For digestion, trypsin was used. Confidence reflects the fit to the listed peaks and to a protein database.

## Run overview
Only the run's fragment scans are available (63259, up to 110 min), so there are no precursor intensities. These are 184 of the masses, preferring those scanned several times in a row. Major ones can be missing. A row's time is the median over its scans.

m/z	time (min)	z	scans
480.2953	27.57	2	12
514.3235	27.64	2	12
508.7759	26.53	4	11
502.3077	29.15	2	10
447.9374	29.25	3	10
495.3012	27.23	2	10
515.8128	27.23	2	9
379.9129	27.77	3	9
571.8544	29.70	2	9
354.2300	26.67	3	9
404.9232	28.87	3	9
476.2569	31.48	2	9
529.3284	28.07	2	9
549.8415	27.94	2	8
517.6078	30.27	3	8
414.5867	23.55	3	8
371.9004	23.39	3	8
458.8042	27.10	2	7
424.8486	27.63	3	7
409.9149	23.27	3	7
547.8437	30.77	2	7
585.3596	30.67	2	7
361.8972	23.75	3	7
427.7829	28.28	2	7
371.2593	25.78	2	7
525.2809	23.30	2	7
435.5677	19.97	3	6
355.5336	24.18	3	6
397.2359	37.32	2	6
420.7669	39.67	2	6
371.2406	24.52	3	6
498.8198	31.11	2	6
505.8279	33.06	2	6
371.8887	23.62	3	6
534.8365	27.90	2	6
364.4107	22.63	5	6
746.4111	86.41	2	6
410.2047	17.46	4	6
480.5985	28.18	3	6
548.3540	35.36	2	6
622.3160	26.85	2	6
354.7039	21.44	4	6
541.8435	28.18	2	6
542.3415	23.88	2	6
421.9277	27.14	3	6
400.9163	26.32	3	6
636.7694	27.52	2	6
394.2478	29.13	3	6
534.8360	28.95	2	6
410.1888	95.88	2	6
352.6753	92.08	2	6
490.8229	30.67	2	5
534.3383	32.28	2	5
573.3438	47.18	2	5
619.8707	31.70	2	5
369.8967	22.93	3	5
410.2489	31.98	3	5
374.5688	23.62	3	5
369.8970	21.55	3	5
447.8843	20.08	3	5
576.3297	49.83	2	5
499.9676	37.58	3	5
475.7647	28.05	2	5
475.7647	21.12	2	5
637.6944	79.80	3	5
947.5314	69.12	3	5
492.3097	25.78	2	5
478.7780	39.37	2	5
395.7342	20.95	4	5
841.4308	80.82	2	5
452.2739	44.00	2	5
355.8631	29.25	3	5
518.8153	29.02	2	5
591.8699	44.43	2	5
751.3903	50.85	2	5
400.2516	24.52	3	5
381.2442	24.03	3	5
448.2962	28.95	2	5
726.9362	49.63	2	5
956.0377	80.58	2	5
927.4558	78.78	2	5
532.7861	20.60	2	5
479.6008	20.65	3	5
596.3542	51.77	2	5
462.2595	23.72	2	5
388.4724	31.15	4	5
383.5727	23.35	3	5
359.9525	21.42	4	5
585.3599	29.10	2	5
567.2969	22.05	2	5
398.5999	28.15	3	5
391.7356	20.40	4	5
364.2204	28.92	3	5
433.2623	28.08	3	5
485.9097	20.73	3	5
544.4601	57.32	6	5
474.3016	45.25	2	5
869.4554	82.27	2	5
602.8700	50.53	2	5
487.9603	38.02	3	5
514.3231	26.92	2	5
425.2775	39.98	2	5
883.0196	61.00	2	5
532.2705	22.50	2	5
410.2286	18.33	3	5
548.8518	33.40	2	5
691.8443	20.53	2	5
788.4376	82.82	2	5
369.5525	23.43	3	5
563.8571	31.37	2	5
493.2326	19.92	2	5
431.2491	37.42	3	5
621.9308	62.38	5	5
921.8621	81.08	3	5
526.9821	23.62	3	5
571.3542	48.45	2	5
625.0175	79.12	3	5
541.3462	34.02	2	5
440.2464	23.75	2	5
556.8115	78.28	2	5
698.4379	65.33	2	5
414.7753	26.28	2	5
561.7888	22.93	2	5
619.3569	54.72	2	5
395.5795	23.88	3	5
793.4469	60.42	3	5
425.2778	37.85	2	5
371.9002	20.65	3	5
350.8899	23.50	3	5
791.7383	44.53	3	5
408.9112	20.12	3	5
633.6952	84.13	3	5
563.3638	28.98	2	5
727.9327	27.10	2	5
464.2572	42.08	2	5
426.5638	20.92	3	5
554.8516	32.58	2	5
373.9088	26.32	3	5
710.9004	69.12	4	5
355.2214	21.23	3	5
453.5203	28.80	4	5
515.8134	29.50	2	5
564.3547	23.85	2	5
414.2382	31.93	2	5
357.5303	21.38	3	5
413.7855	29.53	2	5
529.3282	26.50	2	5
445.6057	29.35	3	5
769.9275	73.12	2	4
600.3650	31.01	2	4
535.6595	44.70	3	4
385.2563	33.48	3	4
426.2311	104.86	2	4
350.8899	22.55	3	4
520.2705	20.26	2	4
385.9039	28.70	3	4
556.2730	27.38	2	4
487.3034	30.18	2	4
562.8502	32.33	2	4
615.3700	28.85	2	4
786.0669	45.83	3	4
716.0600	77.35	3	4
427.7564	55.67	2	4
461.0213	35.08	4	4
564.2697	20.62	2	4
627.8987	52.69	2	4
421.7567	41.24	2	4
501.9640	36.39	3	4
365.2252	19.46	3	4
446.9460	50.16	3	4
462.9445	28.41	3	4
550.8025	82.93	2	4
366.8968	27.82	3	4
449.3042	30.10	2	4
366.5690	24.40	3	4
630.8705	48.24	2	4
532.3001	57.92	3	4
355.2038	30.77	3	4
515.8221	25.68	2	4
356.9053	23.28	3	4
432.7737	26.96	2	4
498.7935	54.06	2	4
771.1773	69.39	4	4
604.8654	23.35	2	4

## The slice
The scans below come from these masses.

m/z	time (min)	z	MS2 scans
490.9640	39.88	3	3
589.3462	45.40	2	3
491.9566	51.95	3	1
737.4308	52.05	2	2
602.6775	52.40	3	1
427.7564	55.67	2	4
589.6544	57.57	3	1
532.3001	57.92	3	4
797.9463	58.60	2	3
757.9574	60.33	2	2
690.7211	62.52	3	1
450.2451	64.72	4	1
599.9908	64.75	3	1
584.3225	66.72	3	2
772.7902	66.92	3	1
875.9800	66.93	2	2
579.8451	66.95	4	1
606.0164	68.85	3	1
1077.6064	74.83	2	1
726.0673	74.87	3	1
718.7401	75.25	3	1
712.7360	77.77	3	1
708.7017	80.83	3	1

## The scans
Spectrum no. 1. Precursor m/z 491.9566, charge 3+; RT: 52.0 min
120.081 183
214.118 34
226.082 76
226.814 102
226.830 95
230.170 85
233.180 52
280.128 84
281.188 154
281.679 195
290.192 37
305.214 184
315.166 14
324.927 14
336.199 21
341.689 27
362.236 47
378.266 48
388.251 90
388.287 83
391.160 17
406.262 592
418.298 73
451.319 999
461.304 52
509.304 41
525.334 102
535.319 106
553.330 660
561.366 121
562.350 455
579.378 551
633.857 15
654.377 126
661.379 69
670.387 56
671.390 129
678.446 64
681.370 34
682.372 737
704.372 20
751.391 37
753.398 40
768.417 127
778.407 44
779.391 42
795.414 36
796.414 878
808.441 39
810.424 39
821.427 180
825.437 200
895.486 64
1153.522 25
Candidate peptides:
1. (tmtpro)-TFENVQK(tmtpro), 0.99
Peak labels: 451.319 y(1), 796.414 b(4), 682.372 b(3), 553.330 b(2), 406.262 b(1), 579.378 y(2), 562.350 y(2)-17, 281.679 y(2)-17^2+, 305.214 tag ion, 120.081 F immonium, 768.417 a(4), 654.377 a(3), 561.366 y(2)-18, 535.319 b(2)-18, 525.334 a(2), 895.486 b(5), 678.446 y(3), 378.266 a(1), 778.407 b(4)-18, 779.391 b(4)-17, 290.192 y(2)^2+, 214.118 internal-NV, 391.160 internal-FEN

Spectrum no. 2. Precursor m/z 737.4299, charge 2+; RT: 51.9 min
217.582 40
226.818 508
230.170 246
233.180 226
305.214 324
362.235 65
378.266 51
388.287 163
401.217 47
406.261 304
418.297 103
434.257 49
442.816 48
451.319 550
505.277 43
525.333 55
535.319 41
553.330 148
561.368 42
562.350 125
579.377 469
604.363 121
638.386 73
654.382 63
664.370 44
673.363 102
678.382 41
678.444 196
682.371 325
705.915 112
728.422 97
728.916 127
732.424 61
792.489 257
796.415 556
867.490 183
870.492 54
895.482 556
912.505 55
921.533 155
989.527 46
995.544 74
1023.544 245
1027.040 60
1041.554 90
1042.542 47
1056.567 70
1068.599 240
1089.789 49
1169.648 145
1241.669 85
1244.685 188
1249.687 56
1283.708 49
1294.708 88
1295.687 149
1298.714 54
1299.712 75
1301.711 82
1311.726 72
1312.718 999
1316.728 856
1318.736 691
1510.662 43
Same neutral mass as scan 1, in a different charge state and at about the same time. Recurring here: that scan's b(1), b(2), b(3), b(4), b(5), y(1), y(2) and y(3).
Candidate peptides:
1. (tmtpro)-TFENVQK(tmtpro), 0.99
Peak labels: 895.482 b(5), 796.415 b(4), 451.319 y(1), 579.377 y(2), 682.371 b(3), 305.214 tag ion, 406.261 b(1), 792.489 y(4), 1023.544 b(6), 1068.599 y(6), 678.444 y(3), 867.490 a(5), 921.533 y(5), 553.330 b(2), 728.916 p-17^2+, 562.350 y(2)-17, 728.422 p-18^2+, 995.544 a(6), 654.382 a(3), 525.333 a(2), 378.266 a(1), 561.368 y(2)-18, 535.319 b(2)-18

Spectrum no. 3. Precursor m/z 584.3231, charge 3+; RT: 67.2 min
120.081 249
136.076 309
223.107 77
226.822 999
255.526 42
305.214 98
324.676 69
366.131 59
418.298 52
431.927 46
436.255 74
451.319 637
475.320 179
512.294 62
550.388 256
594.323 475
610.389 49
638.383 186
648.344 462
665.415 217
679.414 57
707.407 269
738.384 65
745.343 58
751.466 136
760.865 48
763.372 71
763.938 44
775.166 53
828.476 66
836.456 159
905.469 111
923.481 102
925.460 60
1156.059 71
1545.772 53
Candidate peptides:
1. (tmtpro)-MTGLESYDVK(tmtpro), 0.99
Peak labels: 451.319 y(1), 594.323 b(3), 136.076 Y immonium, 707.407 b(4), 550.388 y(2), 665.415 y(3), 836.456 b(5), 905.469 b(6)-18, 923.481 b(6), 305.214 tag ion, 436.255 b(1), 828.476 y(4), 366.131 internal-SYD, 679.414 a(4)

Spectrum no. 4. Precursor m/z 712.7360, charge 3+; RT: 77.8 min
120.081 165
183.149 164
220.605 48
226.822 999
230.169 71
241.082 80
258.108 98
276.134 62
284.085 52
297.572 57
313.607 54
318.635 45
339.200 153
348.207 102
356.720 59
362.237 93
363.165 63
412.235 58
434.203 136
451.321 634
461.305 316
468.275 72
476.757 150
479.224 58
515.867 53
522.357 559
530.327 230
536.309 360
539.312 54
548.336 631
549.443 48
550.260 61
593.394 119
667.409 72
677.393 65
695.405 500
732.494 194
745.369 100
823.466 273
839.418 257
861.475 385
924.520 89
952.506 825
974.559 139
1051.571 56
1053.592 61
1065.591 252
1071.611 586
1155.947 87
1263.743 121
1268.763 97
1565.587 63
Candidate peptides:
1. (tmtpro)-GVSFQELPID(-h2o)GNAAK(tmtpro), 0.85
Peak labels: 952.506 b(6), 451.321 y(1), 548.336 b(3), 1071.611 y(8), 522.357 y(2), 695.405 b(4), 861.475 y(6), 536.309 y(8)^2+, 461.305 b(2), 823.466 b(5), 1065.591 b(7), 530.327 b(3)-18, 120.081 F immonium, 974.559 y(7), 593.394 y(3), 258.108 internal-QE, 362.237 b(1), 667.409 a(4), 677.393 b(4)-18, 363.165 internal-SFQ, 276.134 internal-FQ, 1053.592 y(8)-18, 550.260 internal-PID(-h2o)GNA, 479.224 internal-PID(-h2o)GN

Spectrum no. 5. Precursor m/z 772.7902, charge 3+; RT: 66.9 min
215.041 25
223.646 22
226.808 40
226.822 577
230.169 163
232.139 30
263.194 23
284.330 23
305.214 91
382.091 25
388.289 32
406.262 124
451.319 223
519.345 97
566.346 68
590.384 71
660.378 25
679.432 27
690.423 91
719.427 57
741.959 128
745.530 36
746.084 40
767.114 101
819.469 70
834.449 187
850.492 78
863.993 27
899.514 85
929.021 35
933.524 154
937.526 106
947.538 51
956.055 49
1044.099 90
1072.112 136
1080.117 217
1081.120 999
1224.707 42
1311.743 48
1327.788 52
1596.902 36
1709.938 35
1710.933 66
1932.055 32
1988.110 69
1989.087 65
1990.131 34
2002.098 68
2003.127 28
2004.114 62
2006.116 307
Candidate peptides:
1. (tmtpro)-TIAEDIK(tmtpro)SGNLDK(tmtpro), 0.99
Peak labels: 451.319 y(1), 834.449 b(5), 933.524 b(12)^2+, 741.959 y(8)^2+, 406.262 b(1), 937.526 y(6), 767.114 p-17^3+, 519.345 b(2), 690.423 b(7)^2+, 305.214 tag ion, 899.514 y(11)^2+, 850.492 y(5), 590.384 b(3), 819.469 b(10)^2+, 566.346 y(2), 1710.933 y(10)-17 isotope, 719.427 b(4), 947.538 b(6), 956.055 y(12)^2+, 1709.938 y(10)-17, 679.432 y(3), 863.993 y(10)^2+

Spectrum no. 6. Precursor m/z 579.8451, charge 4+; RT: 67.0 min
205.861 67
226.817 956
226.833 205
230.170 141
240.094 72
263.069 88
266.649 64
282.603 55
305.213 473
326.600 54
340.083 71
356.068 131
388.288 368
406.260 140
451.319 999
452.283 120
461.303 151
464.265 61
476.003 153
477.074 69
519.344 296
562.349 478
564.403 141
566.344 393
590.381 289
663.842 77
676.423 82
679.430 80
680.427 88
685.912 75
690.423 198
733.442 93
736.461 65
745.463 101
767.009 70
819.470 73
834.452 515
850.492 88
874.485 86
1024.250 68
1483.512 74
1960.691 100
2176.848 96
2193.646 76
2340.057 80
The same neutral mass as scan 5, in a different charge state and at about the same time. Recurring here: scan 5's b(3), b(5), b(7)^2+, b(10)^2+, y(1), y(2), y(3) and y(5).
Candidate peptides:
1. (tmtpro)-TIAEDIK(tmtpro)SGNLDK(tmtpro), 0.99
Peak labels: 451.319 y(1), 834.452 b(5), 305.213 tag ion, 566.344 y(2), 519.344 b(2), 590.381 b(3), 690.423 b(7)^2+, 406.260 b(1), 733.442 y(8)-17^2+, 850.492 y(5), 679.430 y(3), 819.470 b(10)^2+

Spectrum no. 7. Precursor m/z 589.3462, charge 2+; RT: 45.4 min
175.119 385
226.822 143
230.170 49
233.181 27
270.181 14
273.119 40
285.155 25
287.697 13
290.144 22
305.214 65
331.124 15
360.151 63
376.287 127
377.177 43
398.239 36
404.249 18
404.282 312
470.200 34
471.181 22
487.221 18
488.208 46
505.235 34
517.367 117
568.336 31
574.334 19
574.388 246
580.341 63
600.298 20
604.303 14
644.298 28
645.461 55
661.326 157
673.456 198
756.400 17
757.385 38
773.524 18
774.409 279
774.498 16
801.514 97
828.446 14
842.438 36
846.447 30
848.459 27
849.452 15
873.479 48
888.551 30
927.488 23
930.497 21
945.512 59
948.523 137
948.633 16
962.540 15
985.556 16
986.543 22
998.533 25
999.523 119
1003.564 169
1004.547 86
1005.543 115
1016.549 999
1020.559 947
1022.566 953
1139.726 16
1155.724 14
Candidate peptides:
1. (tmtpro)-VIGVQSDR, 0.99
Peak labels: 175.119 y(1), 404.282 b(1), 774.409 y(7), 574.388 b(3), 673.456 b(4), 1003.564 b(7), 661.326 y(6), 376.287 a(1), 517.367 b(2), 801.514 b(5), 305.214 tag ion, 580.341 p-18^2+, 360.151 y(3)-17, 645.461 a(4), 488.208 y(4)-17, 377.177 y(3), 273.119 y(2)-17, 757.385 y(7)-17, 398.239 internal-IGVQ, 505.235 y(4), 888.551 b(6), 644.298 y(6)-17, 285.155 internal-GVQ, 986.543 b(7)-17, 290.144 y(2), 773.524 a(5), 487.221 y(4)-18, 756.400 y(7)-18, 985.556 b(7)-18, 331.124 internal-QSD, 270.181 internal-IGV, 604.303 y(5)

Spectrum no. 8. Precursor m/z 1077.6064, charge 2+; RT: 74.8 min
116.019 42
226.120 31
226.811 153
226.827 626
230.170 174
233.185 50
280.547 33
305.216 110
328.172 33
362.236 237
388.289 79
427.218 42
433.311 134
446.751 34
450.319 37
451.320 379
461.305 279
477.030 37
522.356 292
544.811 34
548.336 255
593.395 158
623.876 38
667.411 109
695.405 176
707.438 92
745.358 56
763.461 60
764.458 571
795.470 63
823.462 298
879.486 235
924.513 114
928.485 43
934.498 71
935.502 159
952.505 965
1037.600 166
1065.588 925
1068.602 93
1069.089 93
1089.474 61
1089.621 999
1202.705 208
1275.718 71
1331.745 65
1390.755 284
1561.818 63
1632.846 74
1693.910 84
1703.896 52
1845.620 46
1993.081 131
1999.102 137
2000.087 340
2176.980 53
Compared with scan 4, this peptide measures about 18.01 Da heavier. Shared peaks include that scan's b(3), b(4), b(5), b(6), b(7), y(1), y(2) and y(3). Moved by the same mass: that scan's y(6) to 879.486, y(8) to 1089.621.
Candidate peptides:
1. (tmtpro)-GVSFQELPIDGNAAK(tmtpro), 0.99
Peak labels: 1089.621 y(8), 952.505 b(6), 1065.588 b(7), 764.458 y(5), 451.320 y(1), 823.462 b(5), 522.356 y(2), 1390.755 b(10), 461.305 b(2), 548.336 b(3), 362.236 b(1), 879.486 y(6), 1202.705 y(9), 695.405 b(4), 1037.600 a(7), 593.395 y(3), 433.311 a(2), 924.513 a(6), 305.216 tag ion, 667.411 a(4), 1069.089 p-17^2+, 1068.602 p-18^2+, 707.438 y(4), 1693.910 y(13), 1632.846 b(13), 1275.718 b(9), 934.498 b(6)-18, 1331.745 y(10), 1561.818 b(12), 795.470 a(5), 1703.896 b(14)

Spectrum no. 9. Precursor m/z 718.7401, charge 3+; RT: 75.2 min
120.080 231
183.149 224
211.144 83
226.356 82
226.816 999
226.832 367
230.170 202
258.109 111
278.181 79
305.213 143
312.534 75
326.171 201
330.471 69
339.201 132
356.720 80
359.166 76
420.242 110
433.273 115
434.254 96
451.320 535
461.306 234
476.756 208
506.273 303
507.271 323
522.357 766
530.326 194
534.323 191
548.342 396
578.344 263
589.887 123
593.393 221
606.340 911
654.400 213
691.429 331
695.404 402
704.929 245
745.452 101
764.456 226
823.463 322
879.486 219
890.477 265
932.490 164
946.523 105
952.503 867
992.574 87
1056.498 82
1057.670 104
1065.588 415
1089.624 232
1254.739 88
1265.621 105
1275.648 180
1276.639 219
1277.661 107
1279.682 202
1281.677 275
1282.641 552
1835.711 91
Same neutral mass as scan 8, at another charge and at about the same time. The peaks in common include that scan's b(6), b(7), y(1), y(2), y(3), y(5), y(6) and y(8).
Candidate peptides:
1. (tmtpro)-GVSFQELPIDGNAAK(tmtpro), 0.99
Peak labels: 952.503 b(6), 522.357 y(2), 451.320 y(1), 1065.588 b(7), 695.404 b(4), 548.342 b(3), 823.463 b(5), 461.306 b(2), 1089.624 y(8), 120.080 F immonium, 764.456 y(5), 593.393 y(3), 879.486 y(6), 326.171 internal-PID, 530.326 b(3)-18, 305.213 tag ion, 992.574 y(7)

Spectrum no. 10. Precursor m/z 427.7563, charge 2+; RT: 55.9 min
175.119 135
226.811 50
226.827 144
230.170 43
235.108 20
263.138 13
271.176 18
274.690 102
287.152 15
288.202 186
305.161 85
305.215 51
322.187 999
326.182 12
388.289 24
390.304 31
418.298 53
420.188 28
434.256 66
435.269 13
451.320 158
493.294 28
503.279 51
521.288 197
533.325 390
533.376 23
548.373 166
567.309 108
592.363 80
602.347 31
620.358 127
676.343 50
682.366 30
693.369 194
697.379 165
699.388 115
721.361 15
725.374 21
Candidate peptides: unassigned

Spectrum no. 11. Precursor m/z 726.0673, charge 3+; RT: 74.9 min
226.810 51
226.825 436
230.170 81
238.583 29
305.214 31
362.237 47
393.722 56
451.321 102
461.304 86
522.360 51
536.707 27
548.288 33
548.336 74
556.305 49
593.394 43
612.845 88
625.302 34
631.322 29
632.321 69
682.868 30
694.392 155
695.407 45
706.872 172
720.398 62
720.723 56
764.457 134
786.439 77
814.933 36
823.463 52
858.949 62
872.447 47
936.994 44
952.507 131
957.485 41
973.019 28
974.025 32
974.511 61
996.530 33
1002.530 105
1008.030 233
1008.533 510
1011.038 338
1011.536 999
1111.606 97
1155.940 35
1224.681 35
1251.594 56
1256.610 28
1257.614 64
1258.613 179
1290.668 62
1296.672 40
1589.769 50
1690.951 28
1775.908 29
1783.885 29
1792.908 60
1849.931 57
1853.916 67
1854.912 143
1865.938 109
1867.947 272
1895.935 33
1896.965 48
Compared with scan 9, this peptide measures about 21.98 Da heavier. Shared peaks include that scan's b(3), b(4), b(5), b(6), y(1), y(2), y(3) and y(5). Moved by the same mass: scan 9's y(8) to 1111.606.
Candidate peptides:
1. (tmtpro)-GVSFQELPIDGNAAK(tmtpro) with a sodium ion in place of a proton (+21.982 Da); the site is not settled, 0.90
Peak labels: 764.457 y(5), 952.507 b(6), 451.321 y(1), 1111.606 y(8), 612.845 y(9)^2+, 461.304 b(2), 548.336 b(3), 720.398 p-17^3+, 823.463 b(5), 522.360 y(2), 556.305 y(8)^2+, 362.237 b(1), 695.407 b(4), 593.394 y(3), 814.933 y(12)^2+, 1224.681 y(9), 305.214 tag ion

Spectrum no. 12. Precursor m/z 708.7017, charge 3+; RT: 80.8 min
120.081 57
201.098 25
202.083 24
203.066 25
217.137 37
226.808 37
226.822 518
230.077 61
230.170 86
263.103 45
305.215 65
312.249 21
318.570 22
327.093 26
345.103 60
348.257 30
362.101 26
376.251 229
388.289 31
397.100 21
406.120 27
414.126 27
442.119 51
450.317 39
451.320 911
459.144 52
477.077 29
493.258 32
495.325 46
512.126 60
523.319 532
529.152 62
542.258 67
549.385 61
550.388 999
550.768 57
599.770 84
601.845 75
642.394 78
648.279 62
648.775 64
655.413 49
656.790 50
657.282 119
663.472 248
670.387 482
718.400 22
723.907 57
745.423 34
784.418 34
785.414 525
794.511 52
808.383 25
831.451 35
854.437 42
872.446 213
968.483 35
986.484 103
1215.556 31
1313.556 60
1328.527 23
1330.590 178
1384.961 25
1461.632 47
Candidate peptides:
1. (tmtpro)-AFFDSNNDDMLVK(tmtpro), 0.99
Peak labels: 550.388 y(2), 451.320 y(1), 523.319 b(2), 785.414 b(4), 670.387 b(3), 663.472 y(3), 376.251 b(1), 872.446 b(5), 1330.590 b(9), 986.484 b(6), 642.394 a(3), 305.215 tag ion, 230.077 internal-ND, 345.103 internal-NDD, 1313.556 b(9)-17, 120.081 F immonium, 459.144 internal-NNDD, 794.511 y(4), 1461.632 b(10), 495.325 a(2), 263.103 internal-FD, 854.437 b(5)-18, 968.483 b(6)-18, 1215.556 b(8), 348.257 a(1), 362.101 internal-DDM, 203.066 internal-DS, 202.083 internal-SN

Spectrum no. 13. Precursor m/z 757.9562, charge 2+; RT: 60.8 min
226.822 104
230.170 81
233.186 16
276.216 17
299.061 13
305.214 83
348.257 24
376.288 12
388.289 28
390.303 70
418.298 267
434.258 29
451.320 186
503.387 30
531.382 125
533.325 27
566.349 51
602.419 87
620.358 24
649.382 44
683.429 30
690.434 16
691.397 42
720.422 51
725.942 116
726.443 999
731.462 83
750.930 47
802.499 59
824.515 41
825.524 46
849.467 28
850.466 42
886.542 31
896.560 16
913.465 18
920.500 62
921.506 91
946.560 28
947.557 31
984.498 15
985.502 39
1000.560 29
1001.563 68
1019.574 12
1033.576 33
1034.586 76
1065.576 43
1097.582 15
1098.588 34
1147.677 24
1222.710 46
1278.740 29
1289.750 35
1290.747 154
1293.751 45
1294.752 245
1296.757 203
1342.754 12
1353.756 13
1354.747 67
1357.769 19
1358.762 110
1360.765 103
Candidate peptides:
1. (tmtpro)-EVSAPYIK(tmtpro), 0.90
Peak labels: 451.320 y(1), 305.214 tag ion, 691.397 b(4), 824.515 y(4), 434.258 b(1), 533.325 b(2), 620.358 b(3)
Likely interfering peptide: (tmtpro)-LIAEAM(ox)DK(tmtpro)/2 at m/z 757.94, with 531.382 b(2), 566.349 y(2), 602.419 b(3), 731.462 b(4), 802.499 b(5), 913.465 y(5), 984.498 y(6), 1097.582 y(7)

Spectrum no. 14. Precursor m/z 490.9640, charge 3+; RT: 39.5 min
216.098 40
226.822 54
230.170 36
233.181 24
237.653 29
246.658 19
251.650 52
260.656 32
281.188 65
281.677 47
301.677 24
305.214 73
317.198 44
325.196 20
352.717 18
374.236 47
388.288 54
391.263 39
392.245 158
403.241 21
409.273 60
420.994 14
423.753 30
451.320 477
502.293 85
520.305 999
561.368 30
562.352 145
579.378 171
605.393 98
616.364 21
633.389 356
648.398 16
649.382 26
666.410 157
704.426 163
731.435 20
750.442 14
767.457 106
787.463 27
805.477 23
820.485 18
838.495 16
Candidate peptides:
1. (tmtpro)-SQIATSQK(tmtpro), 0.99
Peak labels: 520.305 b(2), 451.320 y(1), 633.389 b(3), 579.378 y(2), 704.426 b(4), 392.245 b(1), 666.410 y(3), 562.352 y(2)-17, 767.457 y(4), 605.393 a(3), 502.293 b(2)-18, 305.214 tag ion, 281.677 y(2)-17^2+, 216.098 internal-SQ, 561.368 y(2)-18, 787.463 b(5)-18, 649.382 y(3)-17, 805.477 b(5), 616.364 b(3)-17, 325.196 y(3)-17^2+, 820.485 y(5)-18, 648.398 y(3)-18, 838.495 y(5)

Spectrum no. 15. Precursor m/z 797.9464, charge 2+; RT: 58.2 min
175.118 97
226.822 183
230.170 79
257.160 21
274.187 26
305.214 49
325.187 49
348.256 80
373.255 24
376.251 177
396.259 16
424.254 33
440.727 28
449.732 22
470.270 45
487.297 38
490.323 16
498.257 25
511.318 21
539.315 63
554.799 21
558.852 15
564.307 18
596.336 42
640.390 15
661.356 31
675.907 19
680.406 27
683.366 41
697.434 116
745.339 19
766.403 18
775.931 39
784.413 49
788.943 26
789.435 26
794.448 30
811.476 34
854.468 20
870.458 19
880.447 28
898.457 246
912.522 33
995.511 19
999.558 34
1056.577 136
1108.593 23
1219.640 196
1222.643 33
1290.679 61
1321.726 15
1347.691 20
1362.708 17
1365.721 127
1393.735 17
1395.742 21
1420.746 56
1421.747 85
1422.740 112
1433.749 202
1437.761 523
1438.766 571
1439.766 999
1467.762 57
Candidate peptides:
1. (tmtpro)-AYGSTNPINVVR, 0.99
Peak labels: 898.457 b(6), 1219.640 y(11), 376.251 b(1), 1056.577 y(10), 697.434 y(6), 175.118 y(1), 348.256 a(1), 539.315 b(2), 325.187 internal-NPI, 784.413 b(5), 305.214 tag ion, 470.270 y(4)-17, 596.336 b(3), 683.366 b(4), 487.297 y(4), 811.476 y(7), 999.558 y(9), 912.522 y(8), 424.254 internal-PINV, 1222.643 b(9), 794.448 y(7)-17, 880.447 b(6)-18, 680.406 y(6)-17, 274.187 y(2), 788.943 p-18^2+, 789.435 p-17^2+, 373.255 y(3), 1108.593 b(8), 511.318 a(2), 257.160 y(2)-17, 870.458 a(6), 995.511 b(7), 766.403 b(5)-18

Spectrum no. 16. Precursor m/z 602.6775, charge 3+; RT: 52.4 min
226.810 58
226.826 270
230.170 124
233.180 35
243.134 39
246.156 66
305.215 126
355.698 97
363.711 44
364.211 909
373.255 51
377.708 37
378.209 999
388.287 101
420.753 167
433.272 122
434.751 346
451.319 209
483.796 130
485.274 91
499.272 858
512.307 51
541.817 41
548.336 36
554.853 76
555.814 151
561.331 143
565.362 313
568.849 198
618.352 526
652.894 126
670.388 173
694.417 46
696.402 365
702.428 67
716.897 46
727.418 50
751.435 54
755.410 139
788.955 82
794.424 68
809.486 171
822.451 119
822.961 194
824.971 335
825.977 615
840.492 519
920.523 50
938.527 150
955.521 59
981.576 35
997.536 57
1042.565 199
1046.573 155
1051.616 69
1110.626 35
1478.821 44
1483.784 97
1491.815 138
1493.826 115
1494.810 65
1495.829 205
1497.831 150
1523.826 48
Candidate peptides:
1. (tmtpro)-QQGHLEIMNK(tmtpro), 0.99
Peak labels: 378.209 b(4)^2+, 499.272 b(6)^2+, 618.352 b(3), 696.402 y(3), 434.751 b(5)^2+, 565.362 y(2), 451.319 y(1), 809.486 y(4), 555.814 b(7)^2+, 938.527 y(5), 561.331 b(2), 755.410 b(4), 305.215 tag ion, 433.272 b(1), 1051.616 y(6), 997.536 b(6), 727.418 a(4), 920.523 y(5)-18, 243.134 internal-LE, 548.336 y(2)-17, 1110.626 b(7)

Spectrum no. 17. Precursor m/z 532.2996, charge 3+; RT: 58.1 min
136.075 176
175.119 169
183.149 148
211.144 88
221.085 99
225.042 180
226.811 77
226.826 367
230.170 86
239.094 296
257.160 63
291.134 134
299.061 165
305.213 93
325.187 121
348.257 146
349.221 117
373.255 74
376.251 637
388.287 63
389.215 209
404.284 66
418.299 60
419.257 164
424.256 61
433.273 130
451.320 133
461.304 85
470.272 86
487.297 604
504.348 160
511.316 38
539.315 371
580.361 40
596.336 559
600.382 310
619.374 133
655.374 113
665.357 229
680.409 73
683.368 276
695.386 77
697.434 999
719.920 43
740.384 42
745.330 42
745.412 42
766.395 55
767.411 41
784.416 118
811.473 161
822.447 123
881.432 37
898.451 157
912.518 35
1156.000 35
The same neutral mass as scan 15, in a different charge state and at about the same time. Recurring here: that scan's b(5), b(6), y(1), y(3), y(4), y(6), y(7) and y(8).
Candidate peptides:
1. (tmtpro)-AYGSTNPINVVR, 0.99
Peak labels: 697.434 y(6), 376.251 b(1), 487.297 y(4), 596.336 b(3), 539.315 b(2), 600.382 y(5), 683.368 b(4), 665.357 b(4)-18, 136.075 Y immonium, 175.119 y(1), 811.473 y(7), 898.451 b(6), 183.149 internal-PI-28, 348.257 a(1), 325.187 internal-NPI, 784.416 b(5), 349.221 y(6)^2+, 655.374 a(4), 305.213 tag ion, 211.144 internal-PI, 470.272 y(4)-17, 373.255 y(3), 680.409 y(6)-17, 257.160 y(2)-17, 424.256 internal-PINV, 511.316 a(2), 881.432 b(6)-17, 912.518 y(8)

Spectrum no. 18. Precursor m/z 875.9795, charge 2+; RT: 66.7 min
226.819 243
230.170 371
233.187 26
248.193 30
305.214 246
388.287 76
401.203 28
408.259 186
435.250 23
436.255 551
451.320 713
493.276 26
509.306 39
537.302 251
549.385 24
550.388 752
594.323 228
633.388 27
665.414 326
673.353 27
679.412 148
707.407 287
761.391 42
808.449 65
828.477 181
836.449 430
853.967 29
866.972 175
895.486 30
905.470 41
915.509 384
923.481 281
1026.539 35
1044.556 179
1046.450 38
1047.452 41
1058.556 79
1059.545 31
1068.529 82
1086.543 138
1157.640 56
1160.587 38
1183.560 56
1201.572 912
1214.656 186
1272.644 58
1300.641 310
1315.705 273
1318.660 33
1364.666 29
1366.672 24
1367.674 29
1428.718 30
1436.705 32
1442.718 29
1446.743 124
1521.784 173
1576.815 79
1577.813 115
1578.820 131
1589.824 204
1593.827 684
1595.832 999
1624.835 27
The same neutral mass as scan 3, at another charge and at about the same time. Recurring here: scan 3's b(3), b(4), b(5), b(6), y(1), y(2), y(3) and y(4).
Candidate peptides:
1. (tmtpro)-MTGLESYDVK(tmtpro), 0.99
Peak labels: 1201.572 b(8), 550.388 y(2), 451.320 y(1), 436.255 b(1), 836.449 b(5), 915.509 y(5), 665.414 y(3), 1300.641 b(9), 707.407 b(4), 923.481 b(6), 1315.705 y(9), 537.302 b(2), 305.214 tag ion, 594.323 b(3), 1214.656 y(8), 408.259 a(1), 828.477 y(4), 1044.556 y(6), 866.972 p-18^2+, 679.412 a(4), 1086.543 b(7), 1068.529 b(7)-18, 1058.556 a(7), 808.449 a(5), 1272.644 a(9), 1183.560 b(8)-18, 1157.640 y(7), 905.470 b(6)-18, 509.306 a(2), 1026.539 y(6)-18, 895.486 a(6), 401.203 internal-TGLE

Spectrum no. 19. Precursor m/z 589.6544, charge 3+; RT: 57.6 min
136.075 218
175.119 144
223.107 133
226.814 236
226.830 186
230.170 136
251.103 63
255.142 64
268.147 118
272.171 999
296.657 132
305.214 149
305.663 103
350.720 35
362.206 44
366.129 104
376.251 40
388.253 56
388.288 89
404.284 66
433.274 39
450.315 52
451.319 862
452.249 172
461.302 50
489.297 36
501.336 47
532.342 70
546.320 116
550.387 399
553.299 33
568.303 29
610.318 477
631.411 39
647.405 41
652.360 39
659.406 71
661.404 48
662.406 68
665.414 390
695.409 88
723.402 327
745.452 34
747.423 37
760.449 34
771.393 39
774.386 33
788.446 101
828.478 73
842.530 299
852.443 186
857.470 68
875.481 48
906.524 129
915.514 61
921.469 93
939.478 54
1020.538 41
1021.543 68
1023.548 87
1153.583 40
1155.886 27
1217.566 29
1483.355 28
Relative to scan 3, the neutral mass is about 15.99 Da heavier. Recurring here: scan 3's y(1), y(2), y(3) and y(4). Shifted by that mass: that scan's b(1) to 452.249, b(3) to 610.318, b(4) to 723.402, b(5) to 852.443, b(6) to 939.478.
Candidate peptides:
1. (tmtpro)-M(ox)TGLESYDVK(tmtpro), 0.99
Peak labels: 451.319 y(1), 610.318 b(3), 550.387 y(2), 665.414 y(3), 723.402 b(4), 136.075 Y immonium, 852.443 b(5), 452.249 b(1), 305.214 tag ion, 223.107 internal-SY-28, 546.320 b(3)-64, 366.129 internal-SYD, 788.446 b(5)-64, 921.469 b(6)-18, 695.409 a(4), 828.478 y(4), 659.406 b(4)-64, 251.103 internal-SY, 915.514 y(5), 939.478 b(6), 875.481 b(6)-64, 647.405 y(3)-18, 489.297 b(2)-64, 553.299 b(2), 1217.566 b(8)

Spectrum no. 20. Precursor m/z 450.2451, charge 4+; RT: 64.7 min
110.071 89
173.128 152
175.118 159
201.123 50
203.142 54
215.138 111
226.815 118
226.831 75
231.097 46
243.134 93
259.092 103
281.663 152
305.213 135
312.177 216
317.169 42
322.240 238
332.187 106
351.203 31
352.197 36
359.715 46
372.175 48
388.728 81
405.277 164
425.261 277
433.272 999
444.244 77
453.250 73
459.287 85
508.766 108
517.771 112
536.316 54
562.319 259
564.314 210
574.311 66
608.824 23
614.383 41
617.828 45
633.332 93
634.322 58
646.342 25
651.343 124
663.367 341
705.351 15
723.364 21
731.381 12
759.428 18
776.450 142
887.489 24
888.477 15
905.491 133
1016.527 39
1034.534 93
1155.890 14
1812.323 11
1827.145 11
Candidate peptides:
1. (tmtpro)-QMSLEELTHLHR, 0.99
Peak labels: 433.272 b(1), 663.367 y(5), 425.261 y(3), 562.319 y(4), 312.177 y(2), 564.314 b(2), 405.277 a(1), 175.118 y(1), 173.128 internal-SL-28, 281.663 y(4)^2+, 776.450 y(6), 305.213 tag ion, 905.491 y(7), 651.343 b(3), 517.771 y(8)^2+, 215.138 internal-LT, 508.766 y(8)-18^2+, 332.187 y(5)^2+, 259.092 internal-EE, 1034.534 y(8), 633.332 b(3)-18, 243.134 internal-LE, 110.071 H immonium, 388.728 y(6)^2+, 444.244 y(7)-18^2+, 453.250 y(7)^2+, 574.311 y(9)^2+, 634.322 b(3)-17, 536.316 a(2), 201.123 internal-SL, 372.175 internal-LEE, 231.097 internal-EE-28, 617.828 y(10)^2+, 1016.527 y(8)-18, 352.197 internal-LTH, 646.342 y(5)-17, 887.489 y(7)-18, 608.824 y(10)-18^2+, 759.428 y(6)-17

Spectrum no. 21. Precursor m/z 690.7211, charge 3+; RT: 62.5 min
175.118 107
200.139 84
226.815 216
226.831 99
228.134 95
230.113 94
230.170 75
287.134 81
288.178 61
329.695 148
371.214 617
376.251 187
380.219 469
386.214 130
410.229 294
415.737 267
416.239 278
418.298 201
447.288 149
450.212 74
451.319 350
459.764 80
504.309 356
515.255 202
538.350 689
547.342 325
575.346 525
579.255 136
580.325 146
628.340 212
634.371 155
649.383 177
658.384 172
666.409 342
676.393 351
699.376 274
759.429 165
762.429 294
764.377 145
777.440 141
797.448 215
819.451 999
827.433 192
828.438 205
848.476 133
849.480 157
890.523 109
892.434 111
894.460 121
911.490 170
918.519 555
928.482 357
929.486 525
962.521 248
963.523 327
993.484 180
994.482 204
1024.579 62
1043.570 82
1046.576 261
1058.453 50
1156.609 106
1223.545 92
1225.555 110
Candidate peptides:
1. (tmtpro)-IESQGVQLNMQSK(tmtpro), 0.99
Peak labels: 819.451 b(5), 538.350 y(2), 918.519 b(6), 451.319 y(1), 666.409 y(3), 547.342 b(2), 762.429 b(4), 1046.576 b(7), 797.448 y(4), 418.298 b(1), 649.383 y(3)-17, 911.490 y(5), 634.371 b(3), 894.460 y(5)-17, 890.523 a(6), 1024.579 y(6)
Likely interfering peptide: (tmtpro)-AAGATTANITQAIEQM(ox)R/3 at m/z 689.70, with 175.118 y(1), 447.288 b(2), 450.212 y(3), 504.309 b(3), 575.346 b(4), 579.255 y(4), 676.393 b(5), 777.440 b(6), 848.476 b(7), 962.521 b(8)

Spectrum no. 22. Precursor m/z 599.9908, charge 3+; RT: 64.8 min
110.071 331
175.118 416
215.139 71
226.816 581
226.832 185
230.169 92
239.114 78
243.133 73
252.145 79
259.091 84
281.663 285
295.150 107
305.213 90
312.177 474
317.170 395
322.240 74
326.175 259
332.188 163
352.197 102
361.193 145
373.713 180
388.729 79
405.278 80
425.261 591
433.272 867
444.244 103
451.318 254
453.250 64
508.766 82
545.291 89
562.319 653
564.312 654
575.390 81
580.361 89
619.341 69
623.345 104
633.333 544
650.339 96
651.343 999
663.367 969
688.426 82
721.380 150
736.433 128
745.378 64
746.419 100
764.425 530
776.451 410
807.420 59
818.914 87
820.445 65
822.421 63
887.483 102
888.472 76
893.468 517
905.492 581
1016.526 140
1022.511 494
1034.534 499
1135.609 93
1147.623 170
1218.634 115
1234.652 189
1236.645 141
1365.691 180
Same neutral mass as scan 20, in a different charge state and at about the same time. Shared peaks include that scan's y(4)^2+, y(5), y(5)^2+, y(6), y(6)^2+, y(7), y(7)^2+ and y(8).
Candidate peptides:
1. (tmtpro)-QMSLEELTHLHR, 0.99
Peak labels: 651.343 b(3), 663.367 y(5), 433.272 b(1), 564.312 b(2), 562.319 y(4), 425.261 y(3), 905.492 y(7), 633.333 b(3)-18, 764.425 b(4), 893.468 b(5), 1034.534 y(8), 1022.511 b(6), 312.177 y(2), 175.118 y(1), 776.451 y(6), 110.071 H immonium, 281.663 y(4)^2+, 1234.652 y(10), 1365.691 y(11), 1147.623 y(9), 332.188 y(5)^2+, 1236.645 b(8), 1016.526 y(8)-18, 736.433 a(4), 1218.634 b(8)-18, 295.150 y(2)-17, 623.345 a(3), 444.244 y(7)-18^2+, 352.197 internal-LTH, 887.483 y(7)-18, 746.419 b(4)-18, 305.213 tag ion, 545.291 y(4)-17, 259.091 internal-EE, 508.766 y(8)-18^2+, 405.278 a(1), 388.729 y(6)^2+, 239.114 internal-TH, 888.472 y(7)-17, 243.133 internal-LE, 215.139 internal-LT, 453.250 y(7)^2+

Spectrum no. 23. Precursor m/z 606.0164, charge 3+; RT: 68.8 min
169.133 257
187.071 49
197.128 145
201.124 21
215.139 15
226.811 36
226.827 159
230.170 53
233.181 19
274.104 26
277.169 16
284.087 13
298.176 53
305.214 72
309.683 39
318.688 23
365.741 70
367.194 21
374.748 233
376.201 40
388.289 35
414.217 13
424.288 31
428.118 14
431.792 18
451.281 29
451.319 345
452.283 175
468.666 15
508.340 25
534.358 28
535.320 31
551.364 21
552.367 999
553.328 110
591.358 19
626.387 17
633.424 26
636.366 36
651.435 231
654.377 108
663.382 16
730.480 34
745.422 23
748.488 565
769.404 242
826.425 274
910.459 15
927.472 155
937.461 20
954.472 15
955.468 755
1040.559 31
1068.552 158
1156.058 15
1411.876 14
Candidate peptides:
1. (tmtpro)-FTTDGELPVTK(tmtpro), 0.99
Peak labels: 552.367 y(2), 955.468 b(6), 748.488 y(4), 451.319 y(1), 826.425 b(5), 169.133 internal-PV-28, 769.404 b(4), 374.748 y(4)^2+, 651.435 y(3), 452.283 b(1), 1068.552 b(7), 927.472 a(6), 197.128 internal-PV, 553.328 b(2), 654.377 b(3), 305.214 tag ion, 365.741 y(4)-18^2+, 298.176 internal-PVT, 187.071 internal-GE, 636.366 b(3)-18, 730.480 y(4)-18, 1040.559 a(7), 424.288 a(1), 535.320 b(2)-18, 534.358 y(2)-18, 274.104 internal-TDG, 633.424 y(3)-18, 201.124 internal-VT, 937.461 b(6)-18, 626.387 a(3)

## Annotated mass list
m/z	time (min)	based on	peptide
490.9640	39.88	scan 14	(tmtpro)-SQIATSQK(tmtpro)
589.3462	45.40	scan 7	(tmtpro)-VIGVQSDR
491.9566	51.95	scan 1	(tmtpro)-TFENVQK(tmtpro)
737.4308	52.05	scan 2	(tmtpro)-TFENVQK(tmtpro)
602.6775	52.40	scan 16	(tmtpro)-QQGHLEIMNK(tmtpro)
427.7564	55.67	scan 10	unassigned
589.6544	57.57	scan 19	(tmtpro)-M(ox)TGLESYDVK(tmtpro)
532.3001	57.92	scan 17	(tmtpro)-AYGSTNPINVVR
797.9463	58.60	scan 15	(tmtpro)-AYGSTNPINVVR
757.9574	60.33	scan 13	(tmtpro)-EVSAPYIK(tmtpro)
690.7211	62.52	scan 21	(tmtpro)-IESQGVQLNMQSK(tmtpro)
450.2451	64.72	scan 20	(tmtpro)-QMSLEELTHLHR
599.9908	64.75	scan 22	(tmtpro)-QMSLEELTHLHR
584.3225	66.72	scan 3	(tmtpro)-MTGLESYDVK(tmtpro)
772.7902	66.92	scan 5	(tmtpro)-TIAEDIK(tmtpro)SGNLDK(tmtpro)
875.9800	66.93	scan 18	(tmtpro)-MTGLESYDVK(tmtpro)
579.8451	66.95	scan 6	(tmtpro)-TIAEDIK(tmtpro)SGNLDK(tmtpro)
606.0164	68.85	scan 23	(tmtpro)-FTTDGELPVTK(tmtpro)
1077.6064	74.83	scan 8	(tmtpro)-GVSFQELPIDGNAAK(tmtpro)
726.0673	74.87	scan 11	(tmtpro)-GVSFQELPIDGNAAK(tmtpro) with a sodium ion in place of a proton (+21.982 Da) (unlocalised)
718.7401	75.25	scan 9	(tmtpro)-GVSFQELPIDGNAAK(tmtpro)
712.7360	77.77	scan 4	(tmtpro)-GVSFQELPID(-h2o)GNAAK(tmtpro)
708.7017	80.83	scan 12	(tmtpro)-AFFDSNNDDMLVK(tmtpro)